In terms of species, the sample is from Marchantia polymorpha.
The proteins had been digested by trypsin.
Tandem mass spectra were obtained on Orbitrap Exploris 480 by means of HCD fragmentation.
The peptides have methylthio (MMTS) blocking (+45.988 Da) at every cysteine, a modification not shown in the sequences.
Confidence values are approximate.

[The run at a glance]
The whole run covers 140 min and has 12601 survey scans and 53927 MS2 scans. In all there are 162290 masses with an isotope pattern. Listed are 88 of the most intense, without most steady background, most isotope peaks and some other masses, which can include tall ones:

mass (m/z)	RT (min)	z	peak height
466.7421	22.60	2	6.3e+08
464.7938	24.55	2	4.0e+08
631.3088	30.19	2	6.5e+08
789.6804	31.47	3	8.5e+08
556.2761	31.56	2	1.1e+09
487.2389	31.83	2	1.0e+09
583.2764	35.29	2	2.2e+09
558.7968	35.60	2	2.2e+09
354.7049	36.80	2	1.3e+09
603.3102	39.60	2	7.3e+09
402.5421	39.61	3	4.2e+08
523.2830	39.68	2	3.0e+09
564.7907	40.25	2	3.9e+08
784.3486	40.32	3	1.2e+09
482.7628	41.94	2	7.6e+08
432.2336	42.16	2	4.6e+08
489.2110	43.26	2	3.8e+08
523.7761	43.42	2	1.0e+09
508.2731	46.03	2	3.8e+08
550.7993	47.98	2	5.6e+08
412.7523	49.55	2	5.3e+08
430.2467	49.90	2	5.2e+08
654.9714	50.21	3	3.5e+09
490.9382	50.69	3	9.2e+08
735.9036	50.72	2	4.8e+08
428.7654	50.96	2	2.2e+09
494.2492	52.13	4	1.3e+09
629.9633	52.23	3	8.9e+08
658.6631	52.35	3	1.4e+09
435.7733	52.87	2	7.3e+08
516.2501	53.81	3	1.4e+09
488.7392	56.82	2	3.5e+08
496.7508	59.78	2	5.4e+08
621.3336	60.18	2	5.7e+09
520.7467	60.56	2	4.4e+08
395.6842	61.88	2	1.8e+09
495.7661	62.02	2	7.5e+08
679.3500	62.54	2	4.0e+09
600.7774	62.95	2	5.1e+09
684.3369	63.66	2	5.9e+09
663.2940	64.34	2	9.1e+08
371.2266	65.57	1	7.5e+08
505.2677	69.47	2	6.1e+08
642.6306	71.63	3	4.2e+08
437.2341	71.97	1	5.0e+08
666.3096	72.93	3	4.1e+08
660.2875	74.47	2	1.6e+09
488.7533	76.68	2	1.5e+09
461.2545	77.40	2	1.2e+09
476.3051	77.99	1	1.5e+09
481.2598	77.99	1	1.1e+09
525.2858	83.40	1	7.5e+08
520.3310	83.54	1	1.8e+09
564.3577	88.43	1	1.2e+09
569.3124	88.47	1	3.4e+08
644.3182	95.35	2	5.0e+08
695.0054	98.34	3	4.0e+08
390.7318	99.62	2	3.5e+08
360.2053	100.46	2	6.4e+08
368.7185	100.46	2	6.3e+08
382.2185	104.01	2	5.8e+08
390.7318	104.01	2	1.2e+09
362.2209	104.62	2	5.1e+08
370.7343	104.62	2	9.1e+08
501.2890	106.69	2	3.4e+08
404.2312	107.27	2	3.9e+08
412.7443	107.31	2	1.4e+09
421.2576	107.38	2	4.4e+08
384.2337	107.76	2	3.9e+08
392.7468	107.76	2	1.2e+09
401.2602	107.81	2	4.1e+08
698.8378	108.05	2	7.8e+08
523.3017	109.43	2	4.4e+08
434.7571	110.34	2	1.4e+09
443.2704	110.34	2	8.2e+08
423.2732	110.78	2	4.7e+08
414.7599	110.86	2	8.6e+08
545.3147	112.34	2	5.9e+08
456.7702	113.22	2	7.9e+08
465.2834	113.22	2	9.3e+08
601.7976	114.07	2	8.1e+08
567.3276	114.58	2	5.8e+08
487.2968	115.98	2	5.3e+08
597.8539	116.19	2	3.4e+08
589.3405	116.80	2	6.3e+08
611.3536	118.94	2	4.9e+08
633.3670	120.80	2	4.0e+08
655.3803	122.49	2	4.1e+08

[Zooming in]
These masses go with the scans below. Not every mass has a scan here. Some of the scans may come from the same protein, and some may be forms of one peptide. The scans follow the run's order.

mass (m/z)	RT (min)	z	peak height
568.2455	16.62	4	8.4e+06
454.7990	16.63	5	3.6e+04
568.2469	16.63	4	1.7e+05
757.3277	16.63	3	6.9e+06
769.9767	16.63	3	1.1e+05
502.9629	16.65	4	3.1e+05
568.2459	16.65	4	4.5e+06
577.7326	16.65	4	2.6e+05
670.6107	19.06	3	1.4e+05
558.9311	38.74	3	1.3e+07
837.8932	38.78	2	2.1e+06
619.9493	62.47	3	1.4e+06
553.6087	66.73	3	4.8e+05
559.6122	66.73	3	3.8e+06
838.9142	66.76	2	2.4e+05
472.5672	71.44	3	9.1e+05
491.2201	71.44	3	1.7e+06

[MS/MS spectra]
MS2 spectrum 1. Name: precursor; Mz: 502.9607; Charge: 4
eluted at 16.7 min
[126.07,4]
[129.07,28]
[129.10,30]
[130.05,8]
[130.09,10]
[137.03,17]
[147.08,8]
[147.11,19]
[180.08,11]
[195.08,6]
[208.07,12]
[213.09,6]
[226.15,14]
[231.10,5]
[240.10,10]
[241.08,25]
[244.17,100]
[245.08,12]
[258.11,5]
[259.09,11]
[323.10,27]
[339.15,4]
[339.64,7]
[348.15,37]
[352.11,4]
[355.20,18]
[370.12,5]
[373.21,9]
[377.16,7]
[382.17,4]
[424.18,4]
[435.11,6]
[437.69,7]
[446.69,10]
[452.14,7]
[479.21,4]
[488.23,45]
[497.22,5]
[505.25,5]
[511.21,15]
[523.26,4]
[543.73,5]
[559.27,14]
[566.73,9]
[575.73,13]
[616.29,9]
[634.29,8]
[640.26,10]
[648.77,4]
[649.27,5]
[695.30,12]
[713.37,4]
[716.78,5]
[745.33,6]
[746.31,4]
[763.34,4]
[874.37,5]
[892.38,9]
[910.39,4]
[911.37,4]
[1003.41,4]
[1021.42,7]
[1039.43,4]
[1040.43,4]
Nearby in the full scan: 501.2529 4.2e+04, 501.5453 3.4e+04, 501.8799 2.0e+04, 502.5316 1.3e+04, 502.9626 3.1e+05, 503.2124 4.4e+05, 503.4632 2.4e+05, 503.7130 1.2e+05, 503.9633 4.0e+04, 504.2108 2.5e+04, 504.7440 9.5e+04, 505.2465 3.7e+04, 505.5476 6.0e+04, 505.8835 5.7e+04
Assignments: no assignments
Match: unidentified

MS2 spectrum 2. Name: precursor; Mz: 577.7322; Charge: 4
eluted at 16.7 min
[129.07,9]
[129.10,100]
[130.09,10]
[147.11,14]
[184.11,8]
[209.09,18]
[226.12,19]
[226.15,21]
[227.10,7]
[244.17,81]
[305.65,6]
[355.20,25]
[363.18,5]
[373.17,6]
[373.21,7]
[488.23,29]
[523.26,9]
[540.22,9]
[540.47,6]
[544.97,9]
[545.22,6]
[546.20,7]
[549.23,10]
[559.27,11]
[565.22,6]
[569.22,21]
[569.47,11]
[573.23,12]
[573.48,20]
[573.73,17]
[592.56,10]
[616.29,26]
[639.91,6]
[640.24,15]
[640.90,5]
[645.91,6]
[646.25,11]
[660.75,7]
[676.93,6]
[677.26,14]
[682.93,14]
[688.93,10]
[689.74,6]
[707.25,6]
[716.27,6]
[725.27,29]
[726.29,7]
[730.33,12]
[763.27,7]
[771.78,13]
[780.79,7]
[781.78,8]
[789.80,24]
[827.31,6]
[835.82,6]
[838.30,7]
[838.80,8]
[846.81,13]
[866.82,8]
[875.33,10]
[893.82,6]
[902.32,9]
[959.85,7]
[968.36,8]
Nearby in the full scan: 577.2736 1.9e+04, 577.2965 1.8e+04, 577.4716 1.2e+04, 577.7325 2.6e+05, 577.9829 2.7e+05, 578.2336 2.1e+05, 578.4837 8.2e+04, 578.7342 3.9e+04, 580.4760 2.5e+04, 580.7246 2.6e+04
Assignments: y1 147.11 | y2 244.17 | y3 373.21 | y4 488.23 | y5 559.27 | y6 616.29 | y7 730.33 | y12 2+ 707.25 | y13 2+ 771.78 | y14 2+ 835.82 | b3 373.17 | b10 2+ 660.75 | b11 2+ 725.27 | b12 2+ 789.80 | b13 2+ 846.81 | b14 2+ 875.33 | b16 2+ 968.36 | b16 3+ 645.91 | y1-H2O 129.10 | y1-NH3 130.09 | y2-H2O 226.15 | y3-H2O 355.20 | y14-NH3 2+ 827.31 | b2-H2O 226.12 | b2-NH3 227.10 | b11-H2O 2+ 716.27 | b12-H2O 2+ 780.79 | b13-NH3 2+ 838.30 | b14-NH3 2+ 866.82 | b15-NH3 2+ 902.32 | b16-NH3 2+ 959.85 | precursor-H2O 4+ 573.23 | precursor-NH3 4+ 573.48 | internal GA 129.07 | internal KEQH 523.26 | precursor-NH3 4+ 13C 573.73 | b16 3+ 13C 646.25 | b13-NH3 2+ 13C 838.80
Match: DKEQHKEEEEEENGADEPK and a calcium ion in place of two protons (+37.947 Da), position not fixed by the fragments
Certainty: 0.90
Close rivals: none close
Source protein: Uncharacterized protein (AXG93_4486s1110, A0A176W938)

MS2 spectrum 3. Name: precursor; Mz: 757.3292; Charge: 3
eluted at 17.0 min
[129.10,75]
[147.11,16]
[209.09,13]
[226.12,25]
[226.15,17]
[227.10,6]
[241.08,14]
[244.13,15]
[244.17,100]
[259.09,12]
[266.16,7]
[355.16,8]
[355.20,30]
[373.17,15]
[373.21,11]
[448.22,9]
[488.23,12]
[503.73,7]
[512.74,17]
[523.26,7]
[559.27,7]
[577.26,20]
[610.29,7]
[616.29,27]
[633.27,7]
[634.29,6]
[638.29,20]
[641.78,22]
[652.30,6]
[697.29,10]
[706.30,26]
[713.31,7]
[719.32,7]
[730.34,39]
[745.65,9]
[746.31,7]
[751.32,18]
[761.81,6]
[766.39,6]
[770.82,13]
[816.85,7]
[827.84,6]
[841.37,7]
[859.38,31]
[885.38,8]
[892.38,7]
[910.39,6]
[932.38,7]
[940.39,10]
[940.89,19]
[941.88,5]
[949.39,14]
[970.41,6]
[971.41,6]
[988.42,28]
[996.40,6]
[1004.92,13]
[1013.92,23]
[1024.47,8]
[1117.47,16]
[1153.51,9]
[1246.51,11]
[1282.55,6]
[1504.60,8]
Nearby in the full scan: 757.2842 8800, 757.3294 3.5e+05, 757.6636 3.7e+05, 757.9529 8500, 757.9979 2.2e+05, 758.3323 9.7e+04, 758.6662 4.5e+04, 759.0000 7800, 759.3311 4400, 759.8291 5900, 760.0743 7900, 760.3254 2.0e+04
Compared with scan 2, the neutral mass is about 37.93 Da lighter. The peaks in common include scan 2's b3, y1, y2, y3, y4, y5, y6 and y7. Shifted by that mass, divided by the ion's charge: that scan's b10 2+ to 641.78, b11 2+ to 706.30, b12 2+ to 770.82, b13 2+ to 827.84, b16 2+ to 949.39.
Assignments: y1 147.11 | y2 244.17 | y3 373.21 | y4 488.23 | y5 559.27 | y6 616.29 | y7 730.34 | y8 859.38 | y9 988.42 | y10 1117.47 | y11 1246.51 | y13 1504.60 | y14 2+ 816.85 | y15 2+ 885.38 | y16 3+ 633.27 | b2 244.13 | b3 373.17 | b5 638.29 | b6 766.39 | b7 2+ 448.22 | b8 1024.47 | b8 2+ 512.74 | b9 1153.51 | b9 2+ 577.26 | b10 1282.55 | b10 2+ 641.78 | b11 2+ 706.30 | b12 2+ 770.82 | b13 2+ 827.84 | b16 2+ 949.39 | b17 2+ 1013.92 | y1-H2O 129.10 | y2-H2O 226.15 | y3-H2O 355.20 | y7-NH3 713.31 | y8-H2O 841.37 | y9-H2O 970.41 | b2-H2O 226.12 | b2-NH3 227.10 | b3-H2O 355.16 | b8-H2O 2+ 503.73 | b11-H2O 2+ 697.29 | b12-H2O 2+ 761.81 | b16-H2O 2+ 940.39 | a5 610.29 | precursor-H2O 3+ 751.32 | internal EE-H2O 241.08 | internal EE 259.09 | internal HK 266.16 | internal KEQH 523.26 | b16-H2O 2+ 13C 940.89 | y9-H2O 13C 971.41
Match: DKEQHKEEEEEENGADEPK
Certainty: 0.99
Close rivals: none close
Source protein: Uncharacterized protein (AXG93_4486s1110, A0A176W938)

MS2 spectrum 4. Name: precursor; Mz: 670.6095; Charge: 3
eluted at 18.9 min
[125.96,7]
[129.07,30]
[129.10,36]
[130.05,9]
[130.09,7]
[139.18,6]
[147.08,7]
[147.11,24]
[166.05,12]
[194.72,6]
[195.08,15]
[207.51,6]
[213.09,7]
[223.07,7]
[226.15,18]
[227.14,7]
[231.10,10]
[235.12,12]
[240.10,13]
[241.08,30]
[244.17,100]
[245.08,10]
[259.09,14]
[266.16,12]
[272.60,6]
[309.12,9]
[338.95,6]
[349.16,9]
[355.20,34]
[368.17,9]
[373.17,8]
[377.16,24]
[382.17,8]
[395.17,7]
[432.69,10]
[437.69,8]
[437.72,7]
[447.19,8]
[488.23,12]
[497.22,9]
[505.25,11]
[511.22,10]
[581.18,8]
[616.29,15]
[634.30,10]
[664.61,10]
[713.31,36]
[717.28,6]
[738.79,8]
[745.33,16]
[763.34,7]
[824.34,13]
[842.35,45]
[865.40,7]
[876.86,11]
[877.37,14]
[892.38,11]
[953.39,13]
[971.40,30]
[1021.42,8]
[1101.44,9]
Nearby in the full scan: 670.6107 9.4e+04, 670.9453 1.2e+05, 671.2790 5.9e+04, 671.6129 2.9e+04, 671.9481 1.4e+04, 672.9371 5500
Compared with scan 3, this peptide measures about 260.16 Da lighter. Shared peaks include that scan's y1, y2 and y4.
Assignments: y1 147.11 | y2 244.17 | y4 488.23 | y7 713.31 | y8 842.35 | y9 971.40 | y15 2+ 876.86 | b3 395.17 | y1-H2O 129.10 | y1-NH3 130.09 | y2-H2O 226.15 | y2-NH3 227.14 | y3-H2O 355.20 | y8-H2O 824.34 | y9-H2O 953.39 | b2-H2O 240.10 | b2-NH3 241.08 | b3-H2O 377.16 | b4-H2O 505.25 | b5-H2O 634.30 | b6-H2O 763.34 | b6-H2O 2+ 382.17 | b7-H2O 892.38 | b8-H2O 1021.42 | b8-H2O 2+ 511.22 | precursor-H2O 3+ 664.61 | internal GA 129.07 | internal EE-CO 231.10 | internal DE 245.08 | internal EE 259.09 | internal HK 266.16 | y15 2+ 13C 877.37
Match: EQHKEEEEEEN(-17.03)GADEPK
Certainty: 0.75
Close rivals: something unlisted, 0.25
Source protein: Uncharacterized protein (AXG93_4486s1110, A0A176W938), if the peptide is right

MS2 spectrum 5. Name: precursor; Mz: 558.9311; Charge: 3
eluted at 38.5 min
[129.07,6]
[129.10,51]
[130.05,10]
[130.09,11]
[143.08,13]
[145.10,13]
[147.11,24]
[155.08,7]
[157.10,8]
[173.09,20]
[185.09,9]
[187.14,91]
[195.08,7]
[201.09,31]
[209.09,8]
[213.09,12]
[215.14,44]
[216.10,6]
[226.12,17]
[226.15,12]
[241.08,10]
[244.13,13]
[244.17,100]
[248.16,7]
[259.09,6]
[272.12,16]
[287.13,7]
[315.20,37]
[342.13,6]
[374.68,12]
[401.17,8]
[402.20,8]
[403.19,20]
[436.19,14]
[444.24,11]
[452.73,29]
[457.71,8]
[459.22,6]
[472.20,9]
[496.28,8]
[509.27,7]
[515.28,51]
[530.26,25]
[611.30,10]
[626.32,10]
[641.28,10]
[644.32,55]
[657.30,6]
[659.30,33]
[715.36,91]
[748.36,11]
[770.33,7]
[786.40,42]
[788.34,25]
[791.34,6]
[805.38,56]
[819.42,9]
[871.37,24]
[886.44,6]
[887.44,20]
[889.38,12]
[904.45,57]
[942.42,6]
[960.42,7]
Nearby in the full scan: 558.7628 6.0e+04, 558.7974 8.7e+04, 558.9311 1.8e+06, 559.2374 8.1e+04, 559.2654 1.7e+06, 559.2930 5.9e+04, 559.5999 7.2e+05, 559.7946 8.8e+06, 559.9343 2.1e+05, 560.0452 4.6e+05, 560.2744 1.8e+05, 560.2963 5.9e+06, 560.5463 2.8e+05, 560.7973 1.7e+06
Assignments: y1 147.11 | y2 244.17 | y3 315.20 | y4 444.24 | y5 515.28 | y6 644.32 | y7 715.36 | y8 786.40 | y9 887.44 | b2 244.13 | b4 402.20 | b5 459.22 | b6 530.26 | b7 659.30 | b8 788.34 | b9 889.38 | b10 960.42 | y1-H2O 129.10 | y1-NH3 130.09 | y2-H2O 226.15 | y6-H2O 626.32 | b2-H2O 226.12 | b7-H2O 641.28 | b8-H2O 770.33 | b9-H2O 871.37 | b9-H2O 2+ 436.19 | b10-H2O 942.42 | b10-NH3 2+ 472.20 | internal AG 129.07 | internal AA 143.08 | internal TA-CO 145.10 | internal TA-H2O 155.08 | internal TA 173.09 | internal AE 201.09 | internal SAG 216.10 | internal EE-H2O 241.08 | internal EE 259.09 | internal AAE 272.12 | internal SAGA 287.13 | internal AEAE 401.17
Match: DKSAGAEETAAEAEAPK
Certainty: 0.99
Close rivals: none close
Source protein: Uncharacterized protein (AXG93_4486s1110, A0A176W938)

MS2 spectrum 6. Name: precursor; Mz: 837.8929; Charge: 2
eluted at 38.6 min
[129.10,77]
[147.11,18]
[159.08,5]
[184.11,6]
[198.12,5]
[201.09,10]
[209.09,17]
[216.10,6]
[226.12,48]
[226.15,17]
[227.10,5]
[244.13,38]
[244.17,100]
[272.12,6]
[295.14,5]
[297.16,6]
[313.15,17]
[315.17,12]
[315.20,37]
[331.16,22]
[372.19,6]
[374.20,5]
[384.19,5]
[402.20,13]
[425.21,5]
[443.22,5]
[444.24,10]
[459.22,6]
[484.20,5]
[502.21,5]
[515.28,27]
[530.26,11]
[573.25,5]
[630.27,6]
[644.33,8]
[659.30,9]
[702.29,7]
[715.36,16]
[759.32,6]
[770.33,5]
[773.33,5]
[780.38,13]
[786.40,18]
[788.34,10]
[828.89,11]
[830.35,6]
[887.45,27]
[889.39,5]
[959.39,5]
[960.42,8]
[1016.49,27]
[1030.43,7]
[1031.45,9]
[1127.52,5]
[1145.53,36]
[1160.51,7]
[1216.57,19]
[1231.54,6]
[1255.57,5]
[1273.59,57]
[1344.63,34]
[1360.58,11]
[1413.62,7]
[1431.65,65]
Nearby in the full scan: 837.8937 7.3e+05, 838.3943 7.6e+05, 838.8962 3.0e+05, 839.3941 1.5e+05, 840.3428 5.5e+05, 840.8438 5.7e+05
Same neutral mass as scan 5, at another charge and at about the same time. The peaks in common include that scan's y1, y2, y3, y4, y5, y7, y8 and y9.
Assignments: y1 147.11 | y2 244.17 | y3 315.20 | y4 444.24 | y5 515.28 | y7 715.36 | y8 786.40 | y9 887.45 | y10 1016.49 | y11 1145.53 | y12 1216.57 | y13 1273.59 | y14 1344.63 | y16 2+ 780.38 | b2 244.13 | b3 331.16 | b4 402.20 | b5 459.22 | b6 530.26 | b7 659.30 | b8 788.34 | b9 889.39 | b10 960.42 | b11 1031.45 | b12 1160.51 | b13 1231.54 | b14 1360.58 | y1-H2O 129.10 | y2-H2O 226.15 | y11-H2O 1127.52 | y13-H2O 1255.57 | b2-H2O 226.12 | b2-NH3 227.10 | b3-H2O 313.15 | b4-H2O 384.19 | b8-H2O 770.33 | a4 374.20 | precursor-H2O 2+ 828.89 | internal SA 159.08 | internal AE 201.09 | internal SAG 216.10 | internal AAE 272.12
Match: DKSAGAEETAAEAEAPK
Certainty: 0.99
Close rivals: none close
Source protein: Uncharacterized protein (AXG93_4486s1110, A0A176W938)

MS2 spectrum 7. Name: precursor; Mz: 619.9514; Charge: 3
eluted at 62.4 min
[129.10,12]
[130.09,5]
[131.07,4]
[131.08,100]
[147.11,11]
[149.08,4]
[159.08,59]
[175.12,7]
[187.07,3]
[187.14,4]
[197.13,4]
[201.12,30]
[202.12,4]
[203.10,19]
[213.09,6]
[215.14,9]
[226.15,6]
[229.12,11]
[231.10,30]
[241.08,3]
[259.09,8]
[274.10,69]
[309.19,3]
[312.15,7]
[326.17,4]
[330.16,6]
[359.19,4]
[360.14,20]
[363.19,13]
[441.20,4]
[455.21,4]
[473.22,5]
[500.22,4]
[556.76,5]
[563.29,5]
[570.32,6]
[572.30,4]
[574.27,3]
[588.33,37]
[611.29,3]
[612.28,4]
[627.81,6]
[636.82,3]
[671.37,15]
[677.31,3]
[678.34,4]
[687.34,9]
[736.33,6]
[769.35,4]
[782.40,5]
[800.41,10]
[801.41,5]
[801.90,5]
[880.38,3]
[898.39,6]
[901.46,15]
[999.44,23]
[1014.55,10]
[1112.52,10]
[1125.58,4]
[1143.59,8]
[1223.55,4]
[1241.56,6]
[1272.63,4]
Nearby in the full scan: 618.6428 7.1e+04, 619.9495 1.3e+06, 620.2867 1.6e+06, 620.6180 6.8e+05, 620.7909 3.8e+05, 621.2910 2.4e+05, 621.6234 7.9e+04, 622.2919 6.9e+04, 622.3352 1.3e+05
Assignments: y1 147.11 | y3 363.19 | y5 588.33 | y6 769.35 | y7 898.39 | y8 999.44 | y8 2+ 500.22 | y9 1112.52 | y9 2+ 556.76 | y10 1241.56 | y12 2+ 736.33 | b2 159.08 | b3 274.10 | y1-H2O 129.10 | y1-NH3 130.09 | y5-H2O 570.32 | y6-H3PO4 671.37 | y7-H3PO4 800.41 | y7-H2O 880.38 | y8-H3PO4 901.46 | y9-H3PO4 1014.55 | y10-H3PO4 1143.59 | y10-H2O 1223.55 | y10-H3PO4 2+ 572.30 | y10-H2O 2+ 612.28 | y11-H3PO4 1272.63 | y11-H3PO4 2+ 636.82 | y12-H3PO4 2+ 687.34 | a2 131.08 | internal AD 187.07 | internal LT-CO 187.14 | internal LT-H2O 197.13 | internal DL-CO 201.12 | internal TE-CO 203.10 | internal TE-H2O 213.09 | internal LT 215.14 | internal PK 226.15 | internal DL 229.12 | internal TE 231.10 | internal EE-H2O 241.08 | internal EE 259.09 | internal DLT-H2O 312.15 | internal DLT 330.16 | internal TEE 360.14 | internal LTEE 473.22
Match: SADLTEELTET(+79.97)PKSEK
Certainty: 0.98
Close rivals: none close
Source protein: Uncharacterized protein (AXG93_4486s1110, A0A176W938)

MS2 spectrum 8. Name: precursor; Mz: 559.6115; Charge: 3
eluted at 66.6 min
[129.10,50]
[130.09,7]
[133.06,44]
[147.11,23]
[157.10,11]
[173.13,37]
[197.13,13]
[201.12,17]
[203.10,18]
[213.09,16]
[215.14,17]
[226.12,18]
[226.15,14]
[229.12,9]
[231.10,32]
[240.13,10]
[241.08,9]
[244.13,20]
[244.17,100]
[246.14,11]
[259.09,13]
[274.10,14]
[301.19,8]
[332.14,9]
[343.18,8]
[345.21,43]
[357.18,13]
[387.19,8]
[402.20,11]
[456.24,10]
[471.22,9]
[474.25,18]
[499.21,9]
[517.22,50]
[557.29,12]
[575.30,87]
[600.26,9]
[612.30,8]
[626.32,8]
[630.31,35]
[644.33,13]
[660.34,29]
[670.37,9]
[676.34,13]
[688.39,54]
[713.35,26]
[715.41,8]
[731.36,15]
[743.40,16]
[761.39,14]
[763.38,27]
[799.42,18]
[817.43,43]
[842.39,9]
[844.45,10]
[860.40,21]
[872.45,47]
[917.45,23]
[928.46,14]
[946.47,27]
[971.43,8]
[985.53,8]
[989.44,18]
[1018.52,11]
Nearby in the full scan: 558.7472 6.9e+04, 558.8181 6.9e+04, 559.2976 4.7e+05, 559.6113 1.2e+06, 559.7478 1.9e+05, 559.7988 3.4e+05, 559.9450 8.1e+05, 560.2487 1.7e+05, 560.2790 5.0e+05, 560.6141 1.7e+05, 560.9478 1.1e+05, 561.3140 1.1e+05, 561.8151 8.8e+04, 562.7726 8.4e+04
Assignments: y1 147.11 | y2 244.17 | y3 345.21 | y4 474.25 | y5 575.30 | y6 688.39 | y7 817.43 | y8 946.47 | b2 244.13 | b4 402.20 | b5 517.22 | b6 630.31 | b7 731.36 | b8 860.40 | b9 989.44 | y1-H2O 129.10 | y1-NH3 130.09 | y2-H2O 226.15 | y4-H2O 456.24 | y4-NH3 2+ 229.12 | y5-H2O 557.29 | y6-H2O 670.37 | y7-H2O 799.42 | y8-H2O 928.46 | b2-H2O 226.12 | b5-H2O 499.21 | b6-H2O 612.30 | b7-H2O 713.35 | b7-H2O 2+ 357.18 | b8-H2O 842.39 | b9-H2O 971.43 | internal LT-H2O 197.13 | internal TE-CO 203.10 | internal TE-H2O 213.09 | internal LT 215.14 | internal TE 231.10 | internal EE-H2O 241.08 | internal EE 259.09 | internal SAD 274.10 | internal TET 332.14 | internal SADL 387.19
Match: DKSADLTEELTETPK
Certainty: 0.99
Close rivals: none close
Source protein: Uncharacterized protein (AXG93_4486s1110, A0A176W938)

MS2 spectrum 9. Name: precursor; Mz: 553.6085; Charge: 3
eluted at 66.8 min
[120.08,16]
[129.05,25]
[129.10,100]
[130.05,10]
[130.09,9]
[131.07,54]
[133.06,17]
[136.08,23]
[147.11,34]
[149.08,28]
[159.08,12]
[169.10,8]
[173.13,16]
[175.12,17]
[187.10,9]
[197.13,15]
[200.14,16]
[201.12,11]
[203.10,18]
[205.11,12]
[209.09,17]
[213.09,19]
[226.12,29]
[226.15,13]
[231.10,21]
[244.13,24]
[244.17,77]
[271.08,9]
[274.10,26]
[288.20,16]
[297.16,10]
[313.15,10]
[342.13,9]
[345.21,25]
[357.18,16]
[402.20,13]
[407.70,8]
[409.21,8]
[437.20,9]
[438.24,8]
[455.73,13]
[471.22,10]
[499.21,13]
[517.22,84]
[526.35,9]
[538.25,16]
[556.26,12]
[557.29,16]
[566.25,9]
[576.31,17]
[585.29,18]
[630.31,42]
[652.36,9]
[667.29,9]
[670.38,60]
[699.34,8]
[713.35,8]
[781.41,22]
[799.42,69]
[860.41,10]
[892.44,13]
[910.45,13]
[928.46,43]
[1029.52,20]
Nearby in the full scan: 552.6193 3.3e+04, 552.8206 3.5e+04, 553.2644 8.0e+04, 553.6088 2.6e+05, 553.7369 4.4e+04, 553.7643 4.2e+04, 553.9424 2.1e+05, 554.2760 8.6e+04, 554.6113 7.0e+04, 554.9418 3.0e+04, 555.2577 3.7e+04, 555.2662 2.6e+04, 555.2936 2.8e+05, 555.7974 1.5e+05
Against scan 8, the neutral mass is about 18.01 Da lighter. Shared peaks include scan 8's b2, b4, b5, b6, b8, y1, y2 and y3. Shifted by that mass: that scan's y5 to 557.29, y6 to 670.38, y7 to 799.42, y8 to 928.46.
Assignments: y1 147.11 | y2 244.17 | y3 345.21 | y5 557.29 | y6 670.38 | y7 799.42 | y8 928.46 | y9 1029.52 | b2 244.13 | b4 402.20 | b5 517.22 | b6 630.31 | b8 860.41 | y1-H2O 129.10 | y1-NH3 130.09 | y2-H2O 226.15 | y4-H2O 438.24 | y6-H2O 652.36 | y7-H2O 781.41 | y8-H2O 910.45 | y8-H2O 2+ 455.73 | y13-H2O 2+ 699.34 | b2-H2O 226.12 | b3-H2O 313.15 | b5-H2O 499.21 | b7-H2O 713.35 | b7-H2O 2+ 357.18 | internal SA 159.08 | internal TE-CO 203.10 | internal TE(-18.01) 213.09 | internal TE 231.10 | internal SAD 274.10
Match: DKSADLTEELTE(-18.01)TPK
Certainty: 0.70
Close rivals: DKSADLTEELT(-18.01)ETPK, 0.15; DKSADLTEELTET(-18.01)PK, 0.05
Source protein: Uncharacterized protein (AXG93_4486s1110, A0A176W938)

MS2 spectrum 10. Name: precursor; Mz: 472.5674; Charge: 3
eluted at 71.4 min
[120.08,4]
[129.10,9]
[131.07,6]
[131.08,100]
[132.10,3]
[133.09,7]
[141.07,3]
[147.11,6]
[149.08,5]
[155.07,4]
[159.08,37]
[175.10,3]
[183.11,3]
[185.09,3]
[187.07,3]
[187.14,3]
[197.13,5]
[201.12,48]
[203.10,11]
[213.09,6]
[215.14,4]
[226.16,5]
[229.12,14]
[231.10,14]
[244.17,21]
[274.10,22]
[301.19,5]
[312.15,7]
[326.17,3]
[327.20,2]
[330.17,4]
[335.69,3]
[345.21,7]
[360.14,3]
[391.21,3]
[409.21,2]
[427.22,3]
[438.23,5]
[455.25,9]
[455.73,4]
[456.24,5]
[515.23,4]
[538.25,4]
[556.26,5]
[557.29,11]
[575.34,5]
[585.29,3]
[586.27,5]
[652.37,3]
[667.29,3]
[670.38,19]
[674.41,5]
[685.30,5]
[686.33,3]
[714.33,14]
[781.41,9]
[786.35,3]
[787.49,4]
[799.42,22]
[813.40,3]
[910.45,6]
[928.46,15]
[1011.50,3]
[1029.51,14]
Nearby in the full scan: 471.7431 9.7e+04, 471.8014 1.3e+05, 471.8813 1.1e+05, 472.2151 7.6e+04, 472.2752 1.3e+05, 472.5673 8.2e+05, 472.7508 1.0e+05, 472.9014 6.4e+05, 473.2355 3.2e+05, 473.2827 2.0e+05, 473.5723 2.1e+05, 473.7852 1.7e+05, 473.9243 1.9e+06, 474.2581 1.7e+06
Compared with scan 8, this peptide measures about 261.13 Da lighter. The peaks in common include scan 8's y1, y2 and y3.
Assignments: y1 147.11 | y2 244.17 | y3 345.21 | y4 456.24 | y5 557.29 | y6 670.38 | y6 2+ 335.69 | y7 799.42 | y8 928.46 | y9 1029.51 | b2 159.08 | b3 274.10 | y1-H2O 129.10 | y2-H2O 226.16 | y3-H2O 327.20 | y4-H2O 438.23 | y6-H2O 652.37 | y7-H2O 781.41 | y7-H2O 2+ 391.21 | y8-H2O 910.45 | y8-H2O 2+ 455.73 | y9-H2O 1011.50 | b2-H2O 141.07 | a2 131.08 | internal TE(-18.01)-CO 185.09 | internal AD 187.07 | internal LT-CO 187.14 | internal LT-H2O 197.13 | internal DL-CO 201.12 | internal TE-CO 203.10 | internal TE(-18.01) 213.09 | internal LT 215.14 | internal DL 229.12 | internal TE 231.10 | internal DLT-H2O 312.15 | internal LTE(-18.01) 326.17 | internal DLT 330.17 | internal TEE 360.14 | internal LTE(-18.01)T 427.22
Match: SADLTEELTE(-18.01)TPK
Certainty: 0.75
Close rivals: SADLTEELTET(-18.01)PK, 0.10; something unlisted, 0.15
Source protein: Uncharacterized protein (AXG93_4486s1110, A0A176W938)

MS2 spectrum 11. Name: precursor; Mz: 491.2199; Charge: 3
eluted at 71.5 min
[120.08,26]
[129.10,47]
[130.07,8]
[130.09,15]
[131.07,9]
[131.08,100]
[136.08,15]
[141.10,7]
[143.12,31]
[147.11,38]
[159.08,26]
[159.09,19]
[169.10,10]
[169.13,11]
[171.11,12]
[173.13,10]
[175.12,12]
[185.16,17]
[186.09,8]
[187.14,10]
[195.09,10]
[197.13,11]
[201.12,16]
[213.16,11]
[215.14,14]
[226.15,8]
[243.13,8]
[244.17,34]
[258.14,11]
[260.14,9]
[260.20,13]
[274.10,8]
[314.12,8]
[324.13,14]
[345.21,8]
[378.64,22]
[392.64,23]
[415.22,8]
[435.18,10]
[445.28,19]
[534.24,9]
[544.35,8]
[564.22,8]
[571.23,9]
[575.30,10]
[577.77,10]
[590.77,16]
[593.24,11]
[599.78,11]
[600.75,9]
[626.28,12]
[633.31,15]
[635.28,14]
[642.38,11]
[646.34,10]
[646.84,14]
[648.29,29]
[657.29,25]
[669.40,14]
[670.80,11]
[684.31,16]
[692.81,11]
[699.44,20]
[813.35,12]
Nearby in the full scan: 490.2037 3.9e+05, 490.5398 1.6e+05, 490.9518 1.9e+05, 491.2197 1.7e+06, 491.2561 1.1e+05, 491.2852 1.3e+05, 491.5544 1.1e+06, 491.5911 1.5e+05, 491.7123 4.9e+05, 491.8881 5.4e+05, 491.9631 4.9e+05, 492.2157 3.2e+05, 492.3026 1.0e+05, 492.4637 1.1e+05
Against scan 8, the neutral mass is about 205.17 Da lighter. Recurring here: that scan's y1, y2, y3 and y5.
Assignments: y1 147.11 | y2 244.17 | y3 345.21 | y5 575.30 | y10 2+ 599.78 | y11 2+ 657.29 | y12 2+ 692.81 | b2 159.08 | b3 274.10 | y1-H2O 129.10 | y1-NH3 130.09 | y2-H2O 226.15 | y9-H2O 2+ 534.24 | y10-H2O 2+ 590.77 | y11-H2O 2+ 648.29 | a2 131.08
Match: SADLTEELTETPK and a calcium ion in place of two protons (+37.947 Da), position not fixed by the fragments
Certainty: 0.90
Close rivals: none close
Source protein: Uncharacterized protein (AXG93_4486s1110, A0A176W938)

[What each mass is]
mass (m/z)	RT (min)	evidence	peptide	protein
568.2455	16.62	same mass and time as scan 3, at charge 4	DKEQHKEEEEEENGADEPK	Uncharacterized protein (A0A176W938)
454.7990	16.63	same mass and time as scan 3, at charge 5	DKEQHKEEEEEENGADEPK	Uncharacterized protein (A0A176W938)
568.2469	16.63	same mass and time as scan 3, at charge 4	DKEQHKEEEEEENGADEPK	Uncharacterized protein (A0A176W938)
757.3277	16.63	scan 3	DKEQHKEEEEEENGADEPK	Uncharacterized protein (A0A176W938)
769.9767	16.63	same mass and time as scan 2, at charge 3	DKEQHKEEEEEENGADEPK, carrying a calcium ion in place of two protons (+37.947 Da) at an undetermined site	Uncharacterized protein (A0A176W938)
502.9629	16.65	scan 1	unassigned	-
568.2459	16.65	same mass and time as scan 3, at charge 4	DKEQHKEEEEEENGADEPK	Uncharacterized protein (A0A176W938)
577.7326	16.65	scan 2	DKEQHKEEEEEENGADEPK plus a calcium ion in place of two protons (+37.947 Da), site not determined	Uncharacterized protein (A0A176W938)
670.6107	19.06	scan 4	EQHKEEEEEEN(-17.03)GADEPK (uncertain)	Uncharacterized protein (A0A176W938), if the peptide is right
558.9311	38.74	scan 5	DKSAGAEETAAEAEAPK	Uncharacterized protein (A0A176W938)
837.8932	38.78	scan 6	DKSAGAEETAAEAEAPK	Uncharacterized protein (A0A176W938)
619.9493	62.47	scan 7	SADLTEELTET(+79.97)PKSEK	Uncharacterized protein (A0A176W938)
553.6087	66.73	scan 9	DKSADLTEELTE(-18.01)TPK (site uncertain)	Uncharacterized protein (A0A176W938)
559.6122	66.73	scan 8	DKSADLTEELTETPK	Uncharacterized protein (A0A176W938)
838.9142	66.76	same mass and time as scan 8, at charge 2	DKSADLTEELTETPK	Uncharacterized protein (A0A176W938)
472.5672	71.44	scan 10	SADLTEELTE(-18.01)TPK (site uncertain)	Uncharacterized protein (A0A176W938)
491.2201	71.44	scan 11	SADLTEELTETPK plus a calcium ion in place of two protons (+37.947 Da), site not determined	Uncharacterized protein (A0A176W938)

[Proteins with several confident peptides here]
- Scans 2, 3, 5, 6, 7, 8, 9, 10 and 11: 5 peptides of Uncharacterized protein (AXG93_4486s1110, A0A176W938). These scans cover residues 479-497, 506-523 and 528-544 of its 557 residues. Scan 4 may belong here too.